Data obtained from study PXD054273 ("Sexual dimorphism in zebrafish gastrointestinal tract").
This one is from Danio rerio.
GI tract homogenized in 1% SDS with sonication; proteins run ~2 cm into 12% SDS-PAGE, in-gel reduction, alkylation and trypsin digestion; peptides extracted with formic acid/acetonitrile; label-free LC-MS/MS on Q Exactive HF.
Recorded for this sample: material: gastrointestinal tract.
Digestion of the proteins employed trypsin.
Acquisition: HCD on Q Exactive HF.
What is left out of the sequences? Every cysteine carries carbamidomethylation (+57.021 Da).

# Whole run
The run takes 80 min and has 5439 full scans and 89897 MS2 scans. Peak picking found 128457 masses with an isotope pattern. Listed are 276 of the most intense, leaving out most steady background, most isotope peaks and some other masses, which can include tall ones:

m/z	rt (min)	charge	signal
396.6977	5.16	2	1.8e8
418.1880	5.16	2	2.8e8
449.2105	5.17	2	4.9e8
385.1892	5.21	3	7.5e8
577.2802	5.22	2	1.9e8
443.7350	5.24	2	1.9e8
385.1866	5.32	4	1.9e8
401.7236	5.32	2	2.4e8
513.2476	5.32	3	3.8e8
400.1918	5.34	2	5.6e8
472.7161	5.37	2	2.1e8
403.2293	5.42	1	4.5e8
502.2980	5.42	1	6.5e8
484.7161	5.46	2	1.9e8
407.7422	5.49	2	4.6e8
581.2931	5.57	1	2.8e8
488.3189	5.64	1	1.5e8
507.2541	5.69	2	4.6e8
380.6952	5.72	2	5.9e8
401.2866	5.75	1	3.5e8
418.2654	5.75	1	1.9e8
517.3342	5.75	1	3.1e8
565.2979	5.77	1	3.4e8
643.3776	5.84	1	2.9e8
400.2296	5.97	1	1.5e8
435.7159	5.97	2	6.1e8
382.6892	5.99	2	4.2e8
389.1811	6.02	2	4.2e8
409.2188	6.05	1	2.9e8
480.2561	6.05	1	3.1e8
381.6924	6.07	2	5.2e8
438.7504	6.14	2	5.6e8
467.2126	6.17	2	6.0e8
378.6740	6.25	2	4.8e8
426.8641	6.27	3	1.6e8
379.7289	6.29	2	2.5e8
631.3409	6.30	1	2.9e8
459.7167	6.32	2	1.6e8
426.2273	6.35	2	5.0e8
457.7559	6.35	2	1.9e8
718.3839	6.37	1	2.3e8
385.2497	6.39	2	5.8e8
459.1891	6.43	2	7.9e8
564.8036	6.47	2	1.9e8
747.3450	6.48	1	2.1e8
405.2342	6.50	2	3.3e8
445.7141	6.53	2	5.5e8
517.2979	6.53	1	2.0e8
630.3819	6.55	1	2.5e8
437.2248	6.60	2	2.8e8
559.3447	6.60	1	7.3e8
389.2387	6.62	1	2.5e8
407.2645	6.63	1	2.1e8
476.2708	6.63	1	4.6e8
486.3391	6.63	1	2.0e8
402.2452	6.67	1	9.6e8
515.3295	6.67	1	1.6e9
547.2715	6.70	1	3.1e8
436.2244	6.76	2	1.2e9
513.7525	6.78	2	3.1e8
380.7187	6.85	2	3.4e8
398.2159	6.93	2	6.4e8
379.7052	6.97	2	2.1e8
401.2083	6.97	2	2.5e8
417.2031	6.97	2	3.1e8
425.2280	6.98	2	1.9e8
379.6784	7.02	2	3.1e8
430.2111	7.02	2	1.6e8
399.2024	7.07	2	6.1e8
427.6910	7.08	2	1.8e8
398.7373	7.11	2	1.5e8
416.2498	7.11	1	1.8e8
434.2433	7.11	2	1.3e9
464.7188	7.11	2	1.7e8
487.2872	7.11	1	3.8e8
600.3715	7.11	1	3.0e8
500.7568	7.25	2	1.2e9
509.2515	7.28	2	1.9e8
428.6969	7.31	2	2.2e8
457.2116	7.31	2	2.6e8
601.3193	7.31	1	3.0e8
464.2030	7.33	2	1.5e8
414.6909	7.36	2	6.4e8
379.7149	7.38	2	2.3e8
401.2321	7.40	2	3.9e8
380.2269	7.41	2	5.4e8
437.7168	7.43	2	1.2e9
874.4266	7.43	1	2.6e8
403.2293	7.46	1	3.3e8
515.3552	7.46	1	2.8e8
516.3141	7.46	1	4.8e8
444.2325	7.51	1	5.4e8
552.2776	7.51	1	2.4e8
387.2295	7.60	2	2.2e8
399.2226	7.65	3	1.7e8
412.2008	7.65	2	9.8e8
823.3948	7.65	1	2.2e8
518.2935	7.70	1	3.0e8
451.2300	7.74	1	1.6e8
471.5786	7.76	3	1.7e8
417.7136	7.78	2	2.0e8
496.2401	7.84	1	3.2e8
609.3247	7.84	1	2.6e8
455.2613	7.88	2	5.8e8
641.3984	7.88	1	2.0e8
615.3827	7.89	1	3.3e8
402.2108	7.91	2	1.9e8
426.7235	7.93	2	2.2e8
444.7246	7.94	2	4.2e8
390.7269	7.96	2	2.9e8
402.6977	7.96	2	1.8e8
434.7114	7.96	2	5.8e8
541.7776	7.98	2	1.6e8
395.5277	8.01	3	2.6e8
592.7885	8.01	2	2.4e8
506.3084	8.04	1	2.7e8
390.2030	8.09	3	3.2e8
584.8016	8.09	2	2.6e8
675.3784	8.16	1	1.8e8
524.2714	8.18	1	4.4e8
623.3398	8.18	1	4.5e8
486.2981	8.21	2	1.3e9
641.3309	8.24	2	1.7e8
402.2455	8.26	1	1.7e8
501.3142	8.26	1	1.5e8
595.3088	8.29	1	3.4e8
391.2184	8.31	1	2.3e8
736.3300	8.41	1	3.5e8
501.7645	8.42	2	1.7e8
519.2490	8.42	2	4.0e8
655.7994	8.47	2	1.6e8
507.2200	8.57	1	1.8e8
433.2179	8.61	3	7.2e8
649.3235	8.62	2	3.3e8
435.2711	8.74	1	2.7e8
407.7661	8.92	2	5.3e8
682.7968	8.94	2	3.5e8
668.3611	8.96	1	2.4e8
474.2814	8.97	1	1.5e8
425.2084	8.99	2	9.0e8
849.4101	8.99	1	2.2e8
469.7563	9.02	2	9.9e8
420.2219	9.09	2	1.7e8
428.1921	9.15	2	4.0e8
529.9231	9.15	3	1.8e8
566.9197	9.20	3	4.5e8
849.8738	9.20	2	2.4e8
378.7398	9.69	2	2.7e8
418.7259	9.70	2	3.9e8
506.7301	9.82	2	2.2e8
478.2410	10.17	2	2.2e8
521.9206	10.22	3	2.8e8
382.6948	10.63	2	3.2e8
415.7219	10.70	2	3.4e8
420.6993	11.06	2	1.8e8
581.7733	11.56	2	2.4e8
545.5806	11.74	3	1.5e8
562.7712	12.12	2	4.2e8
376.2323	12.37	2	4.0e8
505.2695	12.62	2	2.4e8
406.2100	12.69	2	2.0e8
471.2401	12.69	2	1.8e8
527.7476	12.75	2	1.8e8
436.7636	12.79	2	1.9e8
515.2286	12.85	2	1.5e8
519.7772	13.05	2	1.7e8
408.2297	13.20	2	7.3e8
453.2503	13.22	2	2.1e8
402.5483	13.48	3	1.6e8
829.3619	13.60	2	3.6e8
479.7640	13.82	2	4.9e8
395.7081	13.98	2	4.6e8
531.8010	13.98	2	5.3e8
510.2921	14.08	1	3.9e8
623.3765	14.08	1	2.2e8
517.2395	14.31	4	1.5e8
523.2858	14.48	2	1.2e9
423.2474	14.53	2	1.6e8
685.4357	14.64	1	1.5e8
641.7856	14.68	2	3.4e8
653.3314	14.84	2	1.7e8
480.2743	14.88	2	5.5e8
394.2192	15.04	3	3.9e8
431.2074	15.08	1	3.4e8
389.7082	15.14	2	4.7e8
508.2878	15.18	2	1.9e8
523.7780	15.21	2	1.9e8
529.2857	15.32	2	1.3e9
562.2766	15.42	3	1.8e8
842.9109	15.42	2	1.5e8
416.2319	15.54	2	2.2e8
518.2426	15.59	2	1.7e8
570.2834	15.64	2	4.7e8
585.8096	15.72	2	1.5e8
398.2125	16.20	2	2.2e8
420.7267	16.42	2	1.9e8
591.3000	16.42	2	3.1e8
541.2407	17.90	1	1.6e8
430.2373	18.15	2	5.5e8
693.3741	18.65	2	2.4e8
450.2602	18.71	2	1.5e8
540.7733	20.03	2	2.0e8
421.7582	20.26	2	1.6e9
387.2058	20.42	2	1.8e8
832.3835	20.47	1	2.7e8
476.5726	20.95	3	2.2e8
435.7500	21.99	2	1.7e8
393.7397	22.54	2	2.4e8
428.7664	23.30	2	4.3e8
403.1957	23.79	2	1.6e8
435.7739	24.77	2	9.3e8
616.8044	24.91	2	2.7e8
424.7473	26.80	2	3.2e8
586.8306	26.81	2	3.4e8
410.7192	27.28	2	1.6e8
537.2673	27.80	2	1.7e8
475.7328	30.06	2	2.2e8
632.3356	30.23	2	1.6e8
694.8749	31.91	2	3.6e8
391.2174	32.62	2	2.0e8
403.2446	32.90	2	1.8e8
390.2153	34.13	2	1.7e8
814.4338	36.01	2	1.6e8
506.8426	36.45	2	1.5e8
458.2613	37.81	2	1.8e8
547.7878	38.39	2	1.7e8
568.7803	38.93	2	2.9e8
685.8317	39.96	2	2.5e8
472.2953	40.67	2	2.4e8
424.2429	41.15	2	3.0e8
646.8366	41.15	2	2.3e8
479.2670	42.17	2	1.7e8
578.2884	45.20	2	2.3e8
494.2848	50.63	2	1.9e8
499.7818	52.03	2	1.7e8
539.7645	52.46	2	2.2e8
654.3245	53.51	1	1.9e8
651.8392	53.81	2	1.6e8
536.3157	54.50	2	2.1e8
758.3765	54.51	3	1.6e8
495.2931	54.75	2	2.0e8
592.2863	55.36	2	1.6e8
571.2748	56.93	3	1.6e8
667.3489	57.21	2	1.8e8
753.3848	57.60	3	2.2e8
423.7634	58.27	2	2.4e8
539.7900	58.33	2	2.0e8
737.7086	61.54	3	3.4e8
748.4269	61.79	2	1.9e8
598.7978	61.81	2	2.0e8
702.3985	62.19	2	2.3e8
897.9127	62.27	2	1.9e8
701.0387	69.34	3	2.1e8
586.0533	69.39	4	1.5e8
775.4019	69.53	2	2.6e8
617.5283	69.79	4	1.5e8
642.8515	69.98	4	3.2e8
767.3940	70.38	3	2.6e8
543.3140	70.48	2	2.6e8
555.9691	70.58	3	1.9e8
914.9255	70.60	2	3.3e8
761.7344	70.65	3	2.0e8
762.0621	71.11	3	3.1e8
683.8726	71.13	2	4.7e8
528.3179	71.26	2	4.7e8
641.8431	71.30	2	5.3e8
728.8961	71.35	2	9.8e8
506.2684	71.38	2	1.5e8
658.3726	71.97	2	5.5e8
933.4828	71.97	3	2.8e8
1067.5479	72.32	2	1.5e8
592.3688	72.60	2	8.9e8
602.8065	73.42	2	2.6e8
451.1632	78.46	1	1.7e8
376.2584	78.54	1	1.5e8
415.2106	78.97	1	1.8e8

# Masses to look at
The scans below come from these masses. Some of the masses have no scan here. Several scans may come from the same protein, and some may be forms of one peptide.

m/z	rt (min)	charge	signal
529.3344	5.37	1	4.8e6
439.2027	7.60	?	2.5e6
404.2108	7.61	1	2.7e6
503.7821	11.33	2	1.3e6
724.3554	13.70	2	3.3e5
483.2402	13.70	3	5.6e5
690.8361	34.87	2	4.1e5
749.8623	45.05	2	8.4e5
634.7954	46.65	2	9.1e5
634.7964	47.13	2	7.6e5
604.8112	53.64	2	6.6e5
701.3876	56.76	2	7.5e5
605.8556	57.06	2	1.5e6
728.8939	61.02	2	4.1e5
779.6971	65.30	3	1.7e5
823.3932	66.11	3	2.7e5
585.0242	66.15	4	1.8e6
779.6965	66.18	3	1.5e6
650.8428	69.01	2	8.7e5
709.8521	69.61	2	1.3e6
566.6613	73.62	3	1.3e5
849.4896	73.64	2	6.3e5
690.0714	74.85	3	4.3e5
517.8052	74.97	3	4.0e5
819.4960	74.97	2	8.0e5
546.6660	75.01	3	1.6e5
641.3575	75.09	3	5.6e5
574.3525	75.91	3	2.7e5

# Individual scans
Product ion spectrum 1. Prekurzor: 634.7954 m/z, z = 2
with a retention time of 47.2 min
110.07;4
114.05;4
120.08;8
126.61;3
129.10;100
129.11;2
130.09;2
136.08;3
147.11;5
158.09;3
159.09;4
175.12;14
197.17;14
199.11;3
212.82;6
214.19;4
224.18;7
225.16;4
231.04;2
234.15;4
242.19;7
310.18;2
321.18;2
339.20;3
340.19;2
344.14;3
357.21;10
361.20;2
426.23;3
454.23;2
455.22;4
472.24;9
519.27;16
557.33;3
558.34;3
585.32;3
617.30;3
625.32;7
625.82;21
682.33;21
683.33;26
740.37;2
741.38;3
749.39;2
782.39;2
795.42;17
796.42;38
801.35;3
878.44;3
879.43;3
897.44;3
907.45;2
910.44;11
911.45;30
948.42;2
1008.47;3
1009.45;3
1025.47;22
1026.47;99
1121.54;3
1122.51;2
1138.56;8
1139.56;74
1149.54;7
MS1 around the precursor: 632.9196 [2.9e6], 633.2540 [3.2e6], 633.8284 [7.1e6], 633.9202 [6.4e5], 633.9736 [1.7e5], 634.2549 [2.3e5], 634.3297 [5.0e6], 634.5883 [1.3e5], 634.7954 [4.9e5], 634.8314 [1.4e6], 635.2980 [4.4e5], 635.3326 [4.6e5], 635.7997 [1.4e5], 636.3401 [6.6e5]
Best hit: M(+15.99)E(-18.01)IDLNSFSSK (0.35); or none of these (0.65)
Fragment matches:
120.08  immonium F
129.10  y1-H2O
130.09  y1-NH3
147.11  y1
234.15  y2
321.18  y3
782.39  y7
801.35  b7
879.43  y8-H2O
897.44  y8
948.42  b8
1121.54  y10

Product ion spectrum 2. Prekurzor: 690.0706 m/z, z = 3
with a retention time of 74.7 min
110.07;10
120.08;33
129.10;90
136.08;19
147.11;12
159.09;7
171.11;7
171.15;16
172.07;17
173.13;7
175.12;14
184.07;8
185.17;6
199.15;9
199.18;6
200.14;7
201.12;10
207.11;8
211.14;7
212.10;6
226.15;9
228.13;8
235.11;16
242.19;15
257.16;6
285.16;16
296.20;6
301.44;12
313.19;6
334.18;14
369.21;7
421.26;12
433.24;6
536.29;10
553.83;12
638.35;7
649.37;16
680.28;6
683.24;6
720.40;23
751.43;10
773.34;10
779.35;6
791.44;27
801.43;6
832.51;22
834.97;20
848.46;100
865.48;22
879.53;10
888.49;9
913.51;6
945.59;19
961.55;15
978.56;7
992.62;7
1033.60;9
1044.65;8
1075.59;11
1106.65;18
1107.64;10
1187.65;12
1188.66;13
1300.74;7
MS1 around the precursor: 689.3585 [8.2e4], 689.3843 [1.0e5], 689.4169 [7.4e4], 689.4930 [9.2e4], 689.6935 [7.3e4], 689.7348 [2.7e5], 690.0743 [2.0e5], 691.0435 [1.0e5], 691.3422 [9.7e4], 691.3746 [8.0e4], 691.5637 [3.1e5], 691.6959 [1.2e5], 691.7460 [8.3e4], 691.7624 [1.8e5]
Best hit: IKPKPSVEINIGAALDFVR selected as M+1 (0.99)
Fragment matches:
120.08  immonium F
175.12  y1
242.19  b2
257.16  y2-NH3
285.16  int NIG
313.19  int KPS
421.26  y3
536.29  y4
553.83  b10++
638.35  int PKPSVE
649.37  y5
720.40  y6
791.44  y7
848.46  y8
879.53  b8
913.51  y17++
961.55  y9
992.62  b9
1075.59  y10
1106.65  b10
1188.66  y11

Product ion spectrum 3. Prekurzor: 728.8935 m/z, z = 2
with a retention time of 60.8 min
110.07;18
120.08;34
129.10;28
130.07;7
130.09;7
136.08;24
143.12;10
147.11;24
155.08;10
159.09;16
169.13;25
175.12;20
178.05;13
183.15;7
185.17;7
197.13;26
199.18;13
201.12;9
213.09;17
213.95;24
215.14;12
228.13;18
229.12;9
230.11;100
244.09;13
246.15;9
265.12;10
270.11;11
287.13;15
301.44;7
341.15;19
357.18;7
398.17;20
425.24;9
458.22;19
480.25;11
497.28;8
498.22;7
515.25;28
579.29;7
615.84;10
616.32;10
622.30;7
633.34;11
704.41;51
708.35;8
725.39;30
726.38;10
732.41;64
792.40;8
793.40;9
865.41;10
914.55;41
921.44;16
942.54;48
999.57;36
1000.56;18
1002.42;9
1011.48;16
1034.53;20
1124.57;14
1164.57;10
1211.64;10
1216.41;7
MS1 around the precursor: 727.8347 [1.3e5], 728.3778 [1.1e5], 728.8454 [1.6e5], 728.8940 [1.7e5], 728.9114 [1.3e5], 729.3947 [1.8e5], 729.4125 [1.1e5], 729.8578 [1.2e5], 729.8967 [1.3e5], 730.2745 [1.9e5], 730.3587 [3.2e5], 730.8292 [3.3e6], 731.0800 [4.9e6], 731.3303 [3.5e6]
Best hit: RFIESVPIGPDQV (0.85); or none of these (0.15)
Fragment matches:
120.08  immonium F
228.13  y2-H2O
229.12  y2-NH3
246.15  y2
270.11  int GPD
341.15  int PDQ
458.22  y4
480.25  int PIGPD
498.22  y5-NH3
515.25  y5
616.32  b5-NH3
633.34  b5
704.41  a6
725.39  y7
732.41  b6
914.55  a8
942.54  b8
999.57  b9
1211.64  b11

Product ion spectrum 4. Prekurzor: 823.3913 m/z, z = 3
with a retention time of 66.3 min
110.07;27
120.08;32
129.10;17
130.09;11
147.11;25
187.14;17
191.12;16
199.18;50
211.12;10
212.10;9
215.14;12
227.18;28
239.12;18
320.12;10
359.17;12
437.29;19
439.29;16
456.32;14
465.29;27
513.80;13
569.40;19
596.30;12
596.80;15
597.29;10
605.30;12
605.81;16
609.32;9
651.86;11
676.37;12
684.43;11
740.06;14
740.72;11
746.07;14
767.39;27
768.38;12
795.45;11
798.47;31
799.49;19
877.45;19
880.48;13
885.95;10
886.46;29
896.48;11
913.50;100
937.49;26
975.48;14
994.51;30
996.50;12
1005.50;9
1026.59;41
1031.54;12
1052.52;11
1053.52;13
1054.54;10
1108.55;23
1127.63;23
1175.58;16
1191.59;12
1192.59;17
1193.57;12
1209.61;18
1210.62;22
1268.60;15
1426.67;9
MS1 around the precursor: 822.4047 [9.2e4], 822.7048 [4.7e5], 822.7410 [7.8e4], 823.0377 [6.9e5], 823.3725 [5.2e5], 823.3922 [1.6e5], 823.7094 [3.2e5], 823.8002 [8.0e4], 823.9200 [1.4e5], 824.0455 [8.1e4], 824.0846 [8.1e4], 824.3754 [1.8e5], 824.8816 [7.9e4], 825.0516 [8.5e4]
Best hit: KSDYPNGSVN(+0.98)GHTNGVM(+15.99)SSEKIK selected as M+2 (0.35); or KSDYPN(+0.98)GSVNGHTNGVM(+15.99)SSEKIK selected as M+2 (0.25); or none of these (0.40)
Fragment matches (best match):
110.07  immonium H
130.09  y1-NH3
147.11  y1
596.30  y11-H2O++
596.80  y11-NH3++
605.30  y11++
605.81  y11++ isotope
937.49  y8
994.51  y9
1108.55  y10
1191.59  y11-H2O
1192.59  y11-NH3
1209.61  y11
1210.62  y11 isotope

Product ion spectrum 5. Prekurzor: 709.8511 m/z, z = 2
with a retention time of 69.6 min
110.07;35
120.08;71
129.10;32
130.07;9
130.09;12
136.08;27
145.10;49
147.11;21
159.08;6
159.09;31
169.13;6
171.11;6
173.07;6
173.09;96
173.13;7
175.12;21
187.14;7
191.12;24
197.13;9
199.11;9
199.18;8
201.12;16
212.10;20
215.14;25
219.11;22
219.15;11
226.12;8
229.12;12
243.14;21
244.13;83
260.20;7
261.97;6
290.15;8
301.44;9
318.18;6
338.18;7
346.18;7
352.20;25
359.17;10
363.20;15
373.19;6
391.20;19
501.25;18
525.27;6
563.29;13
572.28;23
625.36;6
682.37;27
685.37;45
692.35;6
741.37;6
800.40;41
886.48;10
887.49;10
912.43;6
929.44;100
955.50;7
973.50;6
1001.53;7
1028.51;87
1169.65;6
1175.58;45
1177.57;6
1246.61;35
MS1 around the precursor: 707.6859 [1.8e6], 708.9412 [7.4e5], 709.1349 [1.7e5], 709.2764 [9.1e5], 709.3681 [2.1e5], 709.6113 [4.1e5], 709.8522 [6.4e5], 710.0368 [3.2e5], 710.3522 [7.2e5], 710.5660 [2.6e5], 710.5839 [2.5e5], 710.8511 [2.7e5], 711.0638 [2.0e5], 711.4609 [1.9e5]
Best hit: TAAFVEDLAYYR (0.99)
Fragment matches:
120.08  immonium F
136.08  immonium Y
145.10  a2
173.09  b2
175.12  y1
191.12  int AF-CO
201.12  int VE-CO
219.11  int AF
226.12  b3-H2O
229.12  int VE
244.13  b3
290.15  int AAF
318.18  int AFV
338.18  y2
363.20  a4
373.19  b4-H2O
391.20  b4
501.25  y3
572.28  y4
685.37  y5
800.40  y6
929.44  y7
1028.51  y8
1175.58  y9
1246.61  y10

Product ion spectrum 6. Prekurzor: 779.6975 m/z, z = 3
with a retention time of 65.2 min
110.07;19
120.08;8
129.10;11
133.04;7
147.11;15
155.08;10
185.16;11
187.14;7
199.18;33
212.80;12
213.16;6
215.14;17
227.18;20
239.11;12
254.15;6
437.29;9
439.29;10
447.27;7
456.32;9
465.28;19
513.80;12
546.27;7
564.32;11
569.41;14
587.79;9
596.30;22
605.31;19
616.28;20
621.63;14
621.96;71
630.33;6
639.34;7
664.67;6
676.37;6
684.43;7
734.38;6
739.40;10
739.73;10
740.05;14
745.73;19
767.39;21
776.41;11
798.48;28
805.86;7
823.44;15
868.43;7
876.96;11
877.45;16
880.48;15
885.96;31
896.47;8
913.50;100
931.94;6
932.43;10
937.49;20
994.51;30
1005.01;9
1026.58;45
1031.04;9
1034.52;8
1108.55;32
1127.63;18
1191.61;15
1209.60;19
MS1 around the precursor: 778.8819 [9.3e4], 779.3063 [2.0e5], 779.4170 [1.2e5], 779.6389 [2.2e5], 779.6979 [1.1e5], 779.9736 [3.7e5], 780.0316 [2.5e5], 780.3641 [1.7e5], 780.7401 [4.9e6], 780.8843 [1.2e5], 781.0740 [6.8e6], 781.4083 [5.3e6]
Best hit: SDYPNGSVNGHTNGVM(+15.99)SSEKIK (0.60); or none of these (0.40)
Fragment matches:
110.07  immonium H
129.10  y1-H2O
147.11  y1
546.27  y10-NH3++
596.30  y11-H2O++
605.31  y11++
937.49  y8
994.51  y9
1108.55  y10
1191.61  y11-H2O
1209.60  y11

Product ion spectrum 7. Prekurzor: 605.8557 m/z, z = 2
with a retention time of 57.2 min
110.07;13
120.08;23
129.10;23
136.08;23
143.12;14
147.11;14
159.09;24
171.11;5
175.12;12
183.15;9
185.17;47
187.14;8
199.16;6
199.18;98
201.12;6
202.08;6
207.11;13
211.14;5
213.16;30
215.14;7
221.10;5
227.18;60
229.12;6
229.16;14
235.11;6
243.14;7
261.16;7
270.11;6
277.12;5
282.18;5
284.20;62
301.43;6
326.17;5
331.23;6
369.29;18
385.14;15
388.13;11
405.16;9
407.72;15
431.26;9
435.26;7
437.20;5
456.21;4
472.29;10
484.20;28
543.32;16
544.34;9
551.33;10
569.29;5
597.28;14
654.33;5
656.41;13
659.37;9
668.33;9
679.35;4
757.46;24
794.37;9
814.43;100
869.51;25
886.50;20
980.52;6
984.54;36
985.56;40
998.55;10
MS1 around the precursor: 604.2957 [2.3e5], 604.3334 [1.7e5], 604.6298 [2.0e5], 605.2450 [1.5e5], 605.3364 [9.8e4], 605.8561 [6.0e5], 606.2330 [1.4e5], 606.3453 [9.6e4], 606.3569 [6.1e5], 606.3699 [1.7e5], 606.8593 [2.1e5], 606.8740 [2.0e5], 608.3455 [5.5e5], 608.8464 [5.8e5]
Best hit: VIEPLDIGINK (0.99)
Fragment matches:
129.10  y1-H2O
147.11  y1
185.17  a2
213.16  b2
261.16  y2
431.26  y4
435.26  y8++
544.34  y5
659.37  y6
869.51  y8
998.55  y9

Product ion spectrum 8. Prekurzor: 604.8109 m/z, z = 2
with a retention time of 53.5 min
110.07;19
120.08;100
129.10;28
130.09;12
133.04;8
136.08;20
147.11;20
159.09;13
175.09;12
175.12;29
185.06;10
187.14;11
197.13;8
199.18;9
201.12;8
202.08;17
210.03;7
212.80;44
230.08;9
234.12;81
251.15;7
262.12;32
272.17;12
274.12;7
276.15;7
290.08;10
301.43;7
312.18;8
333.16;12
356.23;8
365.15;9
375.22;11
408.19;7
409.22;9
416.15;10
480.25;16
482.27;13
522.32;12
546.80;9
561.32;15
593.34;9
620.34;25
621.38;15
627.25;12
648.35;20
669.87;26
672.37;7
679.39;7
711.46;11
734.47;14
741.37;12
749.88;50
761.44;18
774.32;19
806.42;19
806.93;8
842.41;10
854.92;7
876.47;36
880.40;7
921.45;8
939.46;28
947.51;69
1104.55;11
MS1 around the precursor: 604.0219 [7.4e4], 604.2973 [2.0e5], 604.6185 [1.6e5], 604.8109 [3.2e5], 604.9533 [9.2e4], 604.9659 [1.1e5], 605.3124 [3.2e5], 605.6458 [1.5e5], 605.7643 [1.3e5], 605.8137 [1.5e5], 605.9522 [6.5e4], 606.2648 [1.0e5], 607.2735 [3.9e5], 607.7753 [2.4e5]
Best hit: NFADLSSVVEK (0.99)
Fragment matches:
120.08  immonium F
129.10  y1-H2O
130.09  y1-NH3
147.11  y1
234.12  a2
262.12  b2
276.15  y2
333.16  b3
375.22  y3
561.32  y5
648.35  y6
761.44  y7
876.47  y8
947.51  y9

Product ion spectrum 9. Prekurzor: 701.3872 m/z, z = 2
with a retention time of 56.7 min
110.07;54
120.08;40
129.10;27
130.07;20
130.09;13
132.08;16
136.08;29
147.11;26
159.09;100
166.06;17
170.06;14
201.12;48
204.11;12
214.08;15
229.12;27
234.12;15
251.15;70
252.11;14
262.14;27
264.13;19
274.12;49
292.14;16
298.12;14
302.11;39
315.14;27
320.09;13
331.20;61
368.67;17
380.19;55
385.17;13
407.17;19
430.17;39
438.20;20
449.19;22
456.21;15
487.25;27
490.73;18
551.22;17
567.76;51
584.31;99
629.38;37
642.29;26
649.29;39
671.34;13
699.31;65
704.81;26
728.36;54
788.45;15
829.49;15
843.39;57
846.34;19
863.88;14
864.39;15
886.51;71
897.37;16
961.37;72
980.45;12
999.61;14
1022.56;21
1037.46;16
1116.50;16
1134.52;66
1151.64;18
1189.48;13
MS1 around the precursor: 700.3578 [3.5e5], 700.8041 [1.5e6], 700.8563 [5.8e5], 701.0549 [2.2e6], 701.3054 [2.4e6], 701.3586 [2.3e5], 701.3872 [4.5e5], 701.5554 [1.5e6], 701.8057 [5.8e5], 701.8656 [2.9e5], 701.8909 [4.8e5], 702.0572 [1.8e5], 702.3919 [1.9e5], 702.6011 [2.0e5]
Best hit: IDSSLGSIGINVAR (0.90)
Fragment matches:
201.12  a2
229.12  b2
385.17  b4-H2O
629.38  y6
829.49  y8
886.51  y9
999.61  y10

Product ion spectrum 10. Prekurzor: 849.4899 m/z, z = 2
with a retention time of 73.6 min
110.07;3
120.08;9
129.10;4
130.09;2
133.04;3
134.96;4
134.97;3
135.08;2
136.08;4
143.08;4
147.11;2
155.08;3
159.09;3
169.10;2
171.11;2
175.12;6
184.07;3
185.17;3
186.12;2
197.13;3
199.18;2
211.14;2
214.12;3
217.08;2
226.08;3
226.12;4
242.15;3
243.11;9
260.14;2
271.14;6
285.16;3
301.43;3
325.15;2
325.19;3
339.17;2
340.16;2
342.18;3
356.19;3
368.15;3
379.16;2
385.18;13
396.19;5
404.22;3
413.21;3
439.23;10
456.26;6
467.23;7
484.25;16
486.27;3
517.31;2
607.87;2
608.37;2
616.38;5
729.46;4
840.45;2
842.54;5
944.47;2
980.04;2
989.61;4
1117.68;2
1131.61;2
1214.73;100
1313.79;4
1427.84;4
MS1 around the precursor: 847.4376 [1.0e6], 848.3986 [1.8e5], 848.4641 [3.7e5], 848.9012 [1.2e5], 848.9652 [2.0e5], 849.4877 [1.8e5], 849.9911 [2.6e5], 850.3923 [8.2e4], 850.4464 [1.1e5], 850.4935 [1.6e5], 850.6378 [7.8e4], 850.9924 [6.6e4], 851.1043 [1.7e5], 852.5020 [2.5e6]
Best hit: AAQNVPQFLIVLTAGR (0.99)
Fragment matches:
120.08  immonium F
143.08  b2
175.12  y1
186.12  int NV-CO
197.13  int VP
214.12  int NV
226.12  int PQ
243.11  int QN
271.14  b3
325.19  int VPQ
342.18  int QNV
368.15  b4-NH3
385.18  b4
404.22  y4
413.21  int AQNV
439.23  int QNVP
456.26  a5
467.23  b5-NH3
484.25  b5
486.27  int PQFL
517.31  y5
607.87  y11++
608.37  y11++ isotope
616.38  y6
729.46  y7
842.54  y8
989.61  y9
1117.68  y10
1214.73  y11
1313.79  y12
1427.84  y13

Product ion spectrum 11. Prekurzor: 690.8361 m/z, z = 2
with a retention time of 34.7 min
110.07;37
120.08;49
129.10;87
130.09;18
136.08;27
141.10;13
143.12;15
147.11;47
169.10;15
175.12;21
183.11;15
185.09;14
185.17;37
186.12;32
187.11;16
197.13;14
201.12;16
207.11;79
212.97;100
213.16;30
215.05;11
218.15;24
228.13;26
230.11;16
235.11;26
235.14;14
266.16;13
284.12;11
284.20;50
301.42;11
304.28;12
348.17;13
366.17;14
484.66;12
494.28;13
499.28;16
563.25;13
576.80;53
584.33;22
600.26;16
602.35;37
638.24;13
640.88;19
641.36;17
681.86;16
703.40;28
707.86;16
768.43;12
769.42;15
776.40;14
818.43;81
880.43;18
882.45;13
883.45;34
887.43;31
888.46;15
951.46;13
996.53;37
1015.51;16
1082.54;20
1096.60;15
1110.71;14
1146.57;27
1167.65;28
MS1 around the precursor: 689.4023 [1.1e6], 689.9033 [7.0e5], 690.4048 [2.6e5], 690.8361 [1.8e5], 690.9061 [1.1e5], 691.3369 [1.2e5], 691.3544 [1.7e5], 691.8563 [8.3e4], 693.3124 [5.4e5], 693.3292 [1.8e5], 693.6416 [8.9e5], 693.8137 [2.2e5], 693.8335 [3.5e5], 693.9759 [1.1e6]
Best hit: SFDNVDTPASSLK (0.90)
Fragment matches:
120.08  immonium F
129.10  y1-H2O
130.09  y1-NH3
147.11  y1
207.11  a2
235.11  b2
563.25  b5
602.35  y6
703.40  y7
818.43  y8
1146.57  y11

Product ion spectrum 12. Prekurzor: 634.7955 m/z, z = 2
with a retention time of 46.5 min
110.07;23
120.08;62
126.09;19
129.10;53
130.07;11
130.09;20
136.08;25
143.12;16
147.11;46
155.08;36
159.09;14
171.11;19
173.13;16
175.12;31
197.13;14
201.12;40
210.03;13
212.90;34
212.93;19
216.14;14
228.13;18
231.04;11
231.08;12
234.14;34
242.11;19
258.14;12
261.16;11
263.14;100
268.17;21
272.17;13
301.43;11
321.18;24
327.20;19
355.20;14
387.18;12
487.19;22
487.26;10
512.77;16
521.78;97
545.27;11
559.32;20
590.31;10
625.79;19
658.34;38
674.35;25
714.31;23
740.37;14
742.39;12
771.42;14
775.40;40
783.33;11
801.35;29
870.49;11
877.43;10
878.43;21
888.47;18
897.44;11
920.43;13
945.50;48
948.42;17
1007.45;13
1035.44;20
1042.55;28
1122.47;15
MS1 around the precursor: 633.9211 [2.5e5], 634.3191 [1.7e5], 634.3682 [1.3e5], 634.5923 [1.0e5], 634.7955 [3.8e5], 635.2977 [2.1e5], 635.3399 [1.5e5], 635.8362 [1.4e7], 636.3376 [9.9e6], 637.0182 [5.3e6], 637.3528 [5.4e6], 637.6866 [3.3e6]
Best hit: M(+15.99)E(-18.01)IDLNSFSSK (0.85); or none of these (0.15)
Fragment matches:
120.08  immonium F
129.10  y1-H2O
130.09  y1-NH3
147.11  y1
216.14  y2-H2O
231.08  a2
234.14  y2
321.18  y3
487.19  b4
625.79  parent-H2O++
714.31  b6
783.33  b7-H2O
801.35  b7
897.44  y8
948.42  b8
1007.45  a9
1035.44  b9
1122.47  b10

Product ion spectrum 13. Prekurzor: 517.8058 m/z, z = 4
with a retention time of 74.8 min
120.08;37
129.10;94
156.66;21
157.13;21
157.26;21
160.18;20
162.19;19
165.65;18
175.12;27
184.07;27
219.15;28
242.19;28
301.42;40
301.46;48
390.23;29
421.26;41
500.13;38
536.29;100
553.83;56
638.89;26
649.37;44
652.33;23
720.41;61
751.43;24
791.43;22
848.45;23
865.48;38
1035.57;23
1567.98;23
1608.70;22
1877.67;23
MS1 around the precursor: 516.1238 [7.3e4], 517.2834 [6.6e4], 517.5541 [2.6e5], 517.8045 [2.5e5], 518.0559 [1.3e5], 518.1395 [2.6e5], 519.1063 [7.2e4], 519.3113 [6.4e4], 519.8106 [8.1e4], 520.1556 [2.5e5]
Best hit: IKPKPSVEINIGAALDFVR selected as M+1 (0.99)
Fragment matches:
120.08  immonium F
175.12  y1
242.19  b2
421.26  y3
536.29  y4
553.83  b10++
638.89  b12++
649.37  y5
720.41  y6
791.43  y7
848.45  y8

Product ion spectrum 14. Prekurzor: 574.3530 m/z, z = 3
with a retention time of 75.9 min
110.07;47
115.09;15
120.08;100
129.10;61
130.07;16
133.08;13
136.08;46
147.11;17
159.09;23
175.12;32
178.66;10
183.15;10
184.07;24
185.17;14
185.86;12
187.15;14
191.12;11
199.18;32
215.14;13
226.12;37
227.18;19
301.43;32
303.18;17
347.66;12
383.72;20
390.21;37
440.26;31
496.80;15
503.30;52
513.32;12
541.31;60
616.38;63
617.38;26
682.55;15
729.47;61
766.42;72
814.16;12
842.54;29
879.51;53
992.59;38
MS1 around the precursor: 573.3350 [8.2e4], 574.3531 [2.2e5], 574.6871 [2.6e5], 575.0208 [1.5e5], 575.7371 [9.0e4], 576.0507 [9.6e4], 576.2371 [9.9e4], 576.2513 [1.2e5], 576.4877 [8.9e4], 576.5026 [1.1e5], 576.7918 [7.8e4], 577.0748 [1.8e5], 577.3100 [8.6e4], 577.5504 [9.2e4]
Best hit: RVEGVPQLLILLSGAR (0.99)
Fragment matches:
175.12  y1
199.18  int LL-CO
226.12  int PQ
227.18  int LL
303.18  y3
383.72  b7++
390.21  y4
440.26  b8++
496.80  b9++
503.30  y5
513.32  a5
541.31  b5
616.38  y6
729.47  y7
766.42  b7
842.54  y8
879.51  b8
992.59  b9

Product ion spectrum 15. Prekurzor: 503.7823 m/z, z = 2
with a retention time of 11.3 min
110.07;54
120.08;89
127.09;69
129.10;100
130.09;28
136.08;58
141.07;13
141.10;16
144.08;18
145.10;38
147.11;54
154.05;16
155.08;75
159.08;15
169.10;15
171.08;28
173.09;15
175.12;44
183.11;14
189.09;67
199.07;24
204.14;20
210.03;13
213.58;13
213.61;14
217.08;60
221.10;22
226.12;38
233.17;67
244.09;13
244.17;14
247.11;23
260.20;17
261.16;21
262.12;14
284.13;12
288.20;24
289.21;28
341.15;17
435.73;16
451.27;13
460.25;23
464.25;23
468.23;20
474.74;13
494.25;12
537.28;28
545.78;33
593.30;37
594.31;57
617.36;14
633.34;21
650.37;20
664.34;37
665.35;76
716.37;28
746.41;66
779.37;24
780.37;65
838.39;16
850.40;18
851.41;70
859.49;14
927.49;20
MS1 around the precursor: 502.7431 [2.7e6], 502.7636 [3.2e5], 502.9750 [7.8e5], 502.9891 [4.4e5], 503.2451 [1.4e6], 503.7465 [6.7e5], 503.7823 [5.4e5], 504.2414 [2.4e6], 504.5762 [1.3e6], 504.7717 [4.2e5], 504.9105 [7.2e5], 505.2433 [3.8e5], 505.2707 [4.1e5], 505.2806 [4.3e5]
Best hit: FLEENKVK (0.70); or none of these (0.30)
Fragment matches:
120.08  immonium F
129.10  y1-H2O
130.09  y1-NH3
147.11  y1
233.17  a2
261.16  b2
617.36  y5
746.41  y6
859.49  y7

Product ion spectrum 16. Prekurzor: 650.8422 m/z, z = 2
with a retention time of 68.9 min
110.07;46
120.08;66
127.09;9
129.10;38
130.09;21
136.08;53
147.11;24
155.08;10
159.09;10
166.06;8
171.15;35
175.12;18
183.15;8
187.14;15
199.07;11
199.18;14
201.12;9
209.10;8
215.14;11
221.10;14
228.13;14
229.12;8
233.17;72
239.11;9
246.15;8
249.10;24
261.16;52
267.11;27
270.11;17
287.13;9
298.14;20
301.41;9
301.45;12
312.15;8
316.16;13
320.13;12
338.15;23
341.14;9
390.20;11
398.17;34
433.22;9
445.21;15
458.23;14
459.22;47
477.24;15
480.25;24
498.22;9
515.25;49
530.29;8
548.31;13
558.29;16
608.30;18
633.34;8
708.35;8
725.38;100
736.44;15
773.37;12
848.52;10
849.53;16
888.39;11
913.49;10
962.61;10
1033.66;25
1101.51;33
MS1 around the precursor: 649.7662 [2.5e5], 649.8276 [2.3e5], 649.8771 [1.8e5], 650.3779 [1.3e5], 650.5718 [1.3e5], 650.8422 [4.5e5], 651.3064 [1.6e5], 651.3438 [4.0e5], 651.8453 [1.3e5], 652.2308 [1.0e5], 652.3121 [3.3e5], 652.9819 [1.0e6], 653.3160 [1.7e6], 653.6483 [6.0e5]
Relative to scan 3, the neutral mass is about 156.10 Da lighter. Shared peaks include scan 3's y2, y4, y5 and y7. Moved by the same mass: that scan's b5 to 477.24 (b4 here).
Best hit: FIESVPIGPDQV (0.99)
Fragment matches:
120.08  immonium F
228.13  y2-H2O
229.12  y2-NH3
233.17  a2
246.15  y2
261.16  b2
270.11  int GPD
341.14  int PDQ
390.20  b3
398.17  int GPDQ
458.23  y4
459.22  b4-H2O
477.24  b4
498.22  y5-NH3
515.25  y5
558.29  b5-H2O
608.30  int PIGPDQ
708.35  y7-NH3
725.38  y7

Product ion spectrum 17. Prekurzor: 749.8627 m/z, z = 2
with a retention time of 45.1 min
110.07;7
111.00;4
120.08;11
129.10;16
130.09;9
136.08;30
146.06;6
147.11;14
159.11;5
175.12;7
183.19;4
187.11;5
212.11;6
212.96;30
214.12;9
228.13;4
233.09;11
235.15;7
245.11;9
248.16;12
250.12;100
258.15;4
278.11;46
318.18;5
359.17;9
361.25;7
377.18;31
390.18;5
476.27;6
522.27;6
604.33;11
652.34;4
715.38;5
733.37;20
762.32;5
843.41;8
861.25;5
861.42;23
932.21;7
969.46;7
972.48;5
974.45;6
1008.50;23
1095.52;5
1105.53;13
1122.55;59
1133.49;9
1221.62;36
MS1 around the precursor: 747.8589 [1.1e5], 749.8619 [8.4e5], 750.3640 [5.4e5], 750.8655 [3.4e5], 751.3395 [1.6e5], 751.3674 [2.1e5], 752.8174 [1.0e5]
Best hit: NYVNFQEQDLTK (0.99)
Fragment matches:
120.08  immonium F
129.10  y1-H2O
130.09  y1-NH3
136.08  immonium Y
147.11  y1
214.12  int VN
248.16  y2
250.12  a2
278.11  b2
359.17  b3-H2O
361.25  y3
377.18  b3
390.18  int NFQ
476.27  y4
604.33  y5
733.37  y6
843.41  y7-H2O
1008.50  y8
1105.53  y9-NH3
1122.55  y9
1221.62  y10

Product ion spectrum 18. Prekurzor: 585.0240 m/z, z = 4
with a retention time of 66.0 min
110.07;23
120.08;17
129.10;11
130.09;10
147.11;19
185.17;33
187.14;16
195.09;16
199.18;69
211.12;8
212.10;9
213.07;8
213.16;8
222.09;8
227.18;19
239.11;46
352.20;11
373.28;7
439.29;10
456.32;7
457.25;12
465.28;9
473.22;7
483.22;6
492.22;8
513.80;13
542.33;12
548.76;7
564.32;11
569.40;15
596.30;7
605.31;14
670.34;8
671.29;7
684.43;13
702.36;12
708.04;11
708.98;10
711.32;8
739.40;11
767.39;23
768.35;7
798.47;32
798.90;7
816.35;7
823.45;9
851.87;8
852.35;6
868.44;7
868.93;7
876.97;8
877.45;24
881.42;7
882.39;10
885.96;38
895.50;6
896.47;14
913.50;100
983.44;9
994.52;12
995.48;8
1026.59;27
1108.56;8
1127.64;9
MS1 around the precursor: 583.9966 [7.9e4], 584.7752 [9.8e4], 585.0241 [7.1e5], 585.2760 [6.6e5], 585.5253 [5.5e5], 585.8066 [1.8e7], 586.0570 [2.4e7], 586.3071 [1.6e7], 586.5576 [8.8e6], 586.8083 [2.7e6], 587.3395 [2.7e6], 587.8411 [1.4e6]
Best hit: SDYPNGSVNGHTNGVM(+15.99)SSEKIK (0.60); or none of these (0.40)
Fragment matches:
110.07  immonium H
129.10  y1-H2O
130.09  y1-NH3
147.11  y1
596.30  y11-H2O++
605.31  y11++
994.52  y9
1108.56  y10

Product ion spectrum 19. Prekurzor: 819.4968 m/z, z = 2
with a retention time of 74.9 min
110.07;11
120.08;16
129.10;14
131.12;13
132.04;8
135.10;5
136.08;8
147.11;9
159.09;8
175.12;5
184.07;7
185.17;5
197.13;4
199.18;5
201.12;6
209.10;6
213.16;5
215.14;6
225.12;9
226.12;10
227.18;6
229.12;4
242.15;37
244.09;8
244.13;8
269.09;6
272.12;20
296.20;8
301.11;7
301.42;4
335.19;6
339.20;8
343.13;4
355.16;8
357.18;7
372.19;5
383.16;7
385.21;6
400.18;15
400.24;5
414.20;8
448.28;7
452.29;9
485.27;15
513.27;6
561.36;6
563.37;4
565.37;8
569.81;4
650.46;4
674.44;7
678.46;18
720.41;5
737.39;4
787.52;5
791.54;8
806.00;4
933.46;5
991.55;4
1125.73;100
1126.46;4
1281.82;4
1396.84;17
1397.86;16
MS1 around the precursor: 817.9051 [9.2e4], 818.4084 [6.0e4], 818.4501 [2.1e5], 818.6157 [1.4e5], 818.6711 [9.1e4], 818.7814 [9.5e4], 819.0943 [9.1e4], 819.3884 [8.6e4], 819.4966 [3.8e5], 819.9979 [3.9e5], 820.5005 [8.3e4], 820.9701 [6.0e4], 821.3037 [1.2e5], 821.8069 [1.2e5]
Best hit: IQDGVPQLLLLLTSK (0.99)
Fragment matches:
129.10  y1-H2O
147.11  y1
225.12  b2-NH3
242.15  b2
272.12  int DGV
301.11  int QDG
335.19  y3
339.20  int PQL
357.18  b3
400.18  int QDGV
414.20  b4
448.28  y4
452.29  int PQLL
485.27  a5
513.27  b5
561.36  y5
563.37  y10++
565.37  int PQLLL
674.44  y6
787.52  y7
1125.73  y10
1281.82  y12
1396.84  y13

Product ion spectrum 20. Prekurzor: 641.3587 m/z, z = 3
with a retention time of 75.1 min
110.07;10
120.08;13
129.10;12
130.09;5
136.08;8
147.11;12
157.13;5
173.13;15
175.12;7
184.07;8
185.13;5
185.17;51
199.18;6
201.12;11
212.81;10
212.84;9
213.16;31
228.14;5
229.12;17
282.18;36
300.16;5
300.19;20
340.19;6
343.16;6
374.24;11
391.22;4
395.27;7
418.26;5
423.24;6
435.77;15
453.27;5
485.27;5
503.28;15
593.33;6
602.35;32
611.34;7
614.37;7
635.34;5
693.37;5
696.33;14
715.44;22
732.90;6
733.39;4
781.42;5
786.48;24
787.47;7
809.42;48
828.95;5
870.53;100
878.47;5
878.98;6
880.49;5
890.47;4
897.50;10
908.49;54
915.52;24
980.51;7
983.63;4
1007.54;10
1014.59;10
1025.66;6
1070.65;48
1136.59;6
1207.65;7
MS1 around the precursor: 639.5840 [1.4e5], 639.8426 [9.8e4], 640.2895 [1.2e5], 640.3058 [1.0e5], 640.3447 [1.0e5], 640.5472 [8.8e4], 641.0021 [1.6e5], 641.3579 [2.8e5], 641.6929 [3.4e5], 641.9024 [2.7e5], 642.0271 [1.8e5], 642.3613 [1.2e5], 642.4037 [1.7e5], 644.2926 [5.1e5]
Best hit: SVVHGTDLVVEAIVENLK (0.99)
Fragment matches:
110.07  immonium H
129.10  y1-H2O
130.09  y1-NH3
147.11  y1
300.16  int VEA
343.16  int VEN
374.24  y3
423.24  b4
485.27  y4-H2O
503.28  y4
602.35  y5
696.33  b7
715.44  y6
781.42  a8
786.48  y7
809.42  b8
880.49  a9
890.47  b9-H2O
897.50  y8-H2O
908.49  b9
915.52  y8
1014.59  y9
1136.59  b11
1207.65  b12

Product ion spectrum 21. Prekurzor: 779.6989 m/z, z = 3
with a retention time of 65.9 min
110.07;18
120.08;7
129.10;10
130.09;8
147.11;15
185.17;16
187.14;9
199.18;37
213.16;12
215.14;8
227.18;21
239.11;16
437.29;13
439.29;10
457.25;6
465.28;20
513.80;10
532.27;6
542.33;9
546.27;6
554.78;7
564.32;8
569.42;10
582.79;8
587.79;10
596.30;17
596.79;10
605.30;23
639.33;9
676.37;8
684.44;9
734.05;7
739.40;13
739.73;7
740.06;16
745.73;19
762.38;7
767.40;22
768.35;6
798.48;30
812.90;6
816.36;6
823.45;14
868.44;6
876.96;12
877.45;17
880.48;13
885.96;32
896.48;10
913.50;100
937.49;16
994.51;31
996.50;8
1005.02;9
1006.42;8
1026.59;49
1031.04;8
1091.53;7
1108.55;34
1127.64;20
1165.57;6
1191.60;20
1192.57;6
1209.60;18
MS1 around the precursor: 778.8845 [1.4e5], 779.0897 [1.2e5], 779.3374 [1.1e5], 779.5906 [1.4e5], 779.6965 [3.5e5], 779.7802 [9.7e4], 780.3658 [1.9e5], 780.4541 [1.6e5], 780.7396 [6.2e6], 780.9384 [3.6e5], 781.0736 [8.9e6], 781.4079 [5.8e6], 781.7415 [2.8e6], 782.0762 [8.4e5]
Best hit: SDYPNGSVNGHTNGVM(+15.99)SSEKIK (0.60); or none of these (0.40)
Fragment matches:
110.07  immonium H
130.09  y1-NH3
147.11  y1
546.27  y10-NH3++
554.78  y10++
596.30  y11-H2O++
596.79  y11-NH3++
605.30  y11++
937.49  y8
994.51  y9
1091.53  y10-NH3
1108.55  y10
1191.60  y11-H2O
1192.57  y11-NH3
1209.60  y11

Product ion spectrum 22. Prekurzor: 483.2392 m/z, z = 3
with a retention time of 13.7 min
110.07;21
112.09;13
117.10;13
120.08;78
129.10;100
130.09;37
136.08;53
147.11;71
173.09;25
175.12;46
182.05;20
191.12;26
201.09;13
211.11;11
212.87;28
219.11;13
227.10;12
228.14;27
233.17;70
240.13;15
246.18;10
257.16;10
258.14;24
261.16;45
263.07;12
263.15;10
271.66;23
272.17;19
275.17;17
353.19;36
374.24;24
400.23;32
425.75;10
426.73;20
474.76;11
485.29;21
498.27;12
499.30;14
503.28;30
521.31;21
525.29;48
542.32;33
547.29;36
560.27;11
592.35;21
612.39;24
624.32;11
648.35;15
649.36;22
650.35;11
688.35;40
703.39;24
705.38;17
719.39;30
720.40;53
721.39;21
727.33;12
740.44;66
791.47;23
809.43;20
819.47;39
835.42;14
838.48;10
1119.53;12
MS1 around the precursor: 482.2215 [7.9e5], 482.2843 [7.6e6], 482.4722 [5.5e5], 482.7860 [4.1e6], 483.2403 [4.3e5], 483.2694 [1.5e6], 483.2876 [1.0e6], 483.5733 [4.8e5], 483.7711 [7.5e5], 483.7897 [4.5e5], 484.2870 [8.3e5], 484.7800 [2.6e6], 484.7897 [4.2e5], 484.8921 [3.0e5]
Best hit: AEKPEDGEAFVQK (0.99)
Fragment matches:
120.08  immonium F
129.10  y1-H2O
130.09  y1-NH3
147.11  y1
173.09  a2
201.09  b2
257.16  y2-H2O
258.14  y2-NH3
261.16  y4++
275.17  y2
374.24  y3
521.31  y4
560.27  y10++
592.35  y5
624.32  y11++
703.39  y6-H2O
721.39  y6
727.33  b7
1119.53  y10

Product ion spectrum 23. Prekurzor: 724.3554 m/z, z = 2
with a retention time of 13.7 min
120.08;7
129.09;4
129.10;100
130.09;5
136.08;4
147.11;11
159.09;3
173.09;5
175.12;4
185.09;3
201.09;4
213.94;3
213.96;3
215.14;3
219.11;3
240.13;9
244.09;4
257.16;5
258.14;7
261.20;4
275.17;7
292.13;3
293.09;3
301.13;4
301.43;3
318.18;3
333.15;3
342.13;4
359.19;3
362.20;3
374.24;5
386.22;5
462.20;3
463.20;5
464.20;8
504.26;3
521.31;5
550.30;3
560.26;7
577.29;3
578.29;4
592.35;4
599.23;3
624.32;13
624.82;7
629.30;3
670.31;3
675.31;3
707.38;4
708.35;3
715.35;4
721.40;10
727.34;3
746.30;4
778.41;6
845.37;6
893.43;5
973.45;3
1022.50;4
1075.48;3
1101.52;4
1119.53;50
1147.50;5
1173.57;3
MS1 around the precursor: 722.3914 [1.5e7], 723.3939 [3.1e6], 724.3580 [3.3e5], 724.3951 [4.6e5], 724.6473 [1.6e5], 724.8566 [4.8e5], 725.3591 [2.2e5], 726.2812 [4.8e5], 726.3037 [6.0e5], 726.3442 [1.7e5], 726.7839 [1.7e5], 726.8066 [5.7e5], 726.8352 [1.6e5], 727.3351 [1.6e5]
The same neutral mass as scan 22, in a different charge state and at about the same time. Recurring here: scan 22's y2, y3, y4, y5, y6, y10, y10++ and y11++.
Best hit: AEKPEDGEAFVQK (0.99)
Fragment matches:
120.08  immonium F
129.10  y1-H2O
130.09  y1-NH3
147.11  y1
173.09  a2
201.09  b2
257.16  y2-H2O
258.14  y2-NH3
275.17  y2
342.13  int PED
374.24  y3
464.20  b9++
521.31  y4
560.26  y10++
592.35  y5
624.32  y11++
670.31  b6
715.35  parent-H2O++
721.40  y6
778.41  y7
893.43  y8
1022.50  y9
1101.52  y10-H2O
1119.53  y10

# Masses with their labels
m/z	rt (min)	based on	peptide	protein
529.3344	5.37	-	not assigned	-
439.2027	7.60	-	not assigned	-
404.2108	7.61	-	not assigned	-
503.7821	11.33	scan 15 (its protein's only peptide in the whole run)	FLEENKVK (uncertain)	arfip1, if the peptide is right (rests on one peptide)
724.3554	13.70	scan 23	AEKPEDGEAFVQK	hadh
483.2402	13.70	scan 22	AEKPEDGEAFVQK	hadh
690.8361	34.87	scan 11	SFDNVDTPASSLK	col6a3
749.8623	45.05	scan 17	NYVNFQEQDLTK	col6a3
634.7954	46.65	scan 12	M(+15.99)E(-18.01)IDLNSFSSK	col6a3
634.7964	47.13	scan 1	M(+15.99)E(-18.01)IDLNSFSSK (only a guess)	col6a3, if the peptide is right
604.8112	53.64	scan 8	NFADLSSVVEK	col6a3
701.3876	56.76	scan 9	IDSSLGSIGINVAR	col6a3
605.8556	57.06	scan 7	VIEPLDIGINK	col6a3
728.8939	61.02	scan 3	RFIESVPIGPDQV	col6a3
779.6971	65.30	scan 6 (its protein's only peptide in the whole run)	SDYPNGSVNGHTNGVM(+15.99)SSEKIK (uncertain)	elovl5, if the peptide is right (rests on one peptide)
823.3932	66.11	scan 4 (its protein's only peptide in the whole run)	KSDYPNGSVN(+0.98)GHTNGVM(+15.99)SSEKIK selected as M+2 (only a guess)	elovl5, if the peptide is right (rests on one peptide)
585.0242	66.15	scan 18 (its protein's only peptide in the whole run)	SDYPNGSVNGHTNGVM(+15.99)SSEKIK (uncertain)	elovl5, if the peptide is right (rests on one peptide)
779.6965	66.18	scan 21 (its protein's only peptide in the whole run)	SDYPNGSVNGHTNGVM(+15.99)SSEKIK (uncertain)	elovl5, if the peptide is right (rests on one peptide)
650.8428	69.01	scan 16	FIESVPIGPDQV	col6a3
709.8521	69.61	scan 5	TAAFVEDLAYYR	col6a3
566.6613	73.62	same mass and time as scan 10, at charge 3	AAQNVPQFLIVLTAGR	col6a3
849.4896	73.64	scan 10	AAQNVPQFLIVLTAGR	col6a3
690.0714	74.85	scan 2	IKPKPSVEINIGAALDFVR selected as M+1	col6a3
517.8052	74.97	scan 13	IKPKPSVEINIGAALDFVR selected as M+1	col6a3
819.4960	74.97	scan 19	IQDGVPQLLLLLTSK	col6a3
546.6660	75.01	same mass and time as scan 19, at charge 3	IQDGVPQLLLLLTSK	col6a3
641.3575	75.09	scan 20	SVVHGTDLVVEAIVENLK	hadh
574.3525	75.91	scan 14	RVEGVPQLLILLSGAR	col6a3

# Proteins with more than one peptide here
- Scans 2, 3, 5, 7, 8, 9, 10, 11, 12, 13, 14, 16, 17 and 19: 13 peptides of Uncharacterized protein col6a3 isoform X1 (col6a3, A0AC58GGD6). These scans cover residues 238-251, 256-268, 281-291, 301-319, 331-345, 588-599, 601-611, 665-675, 739-754, 814-825 and 2714-2742 of its 13818 residues. Scan 1 may belong here too.
- Scans 20, 22 and 23: 2 peptides of Hydroxyacyl-coenzyme A dehydrogenase, mitochondrial (hadh, Q6DI22). These scans cover residues 78-90 and 103-120 of its 309 residues.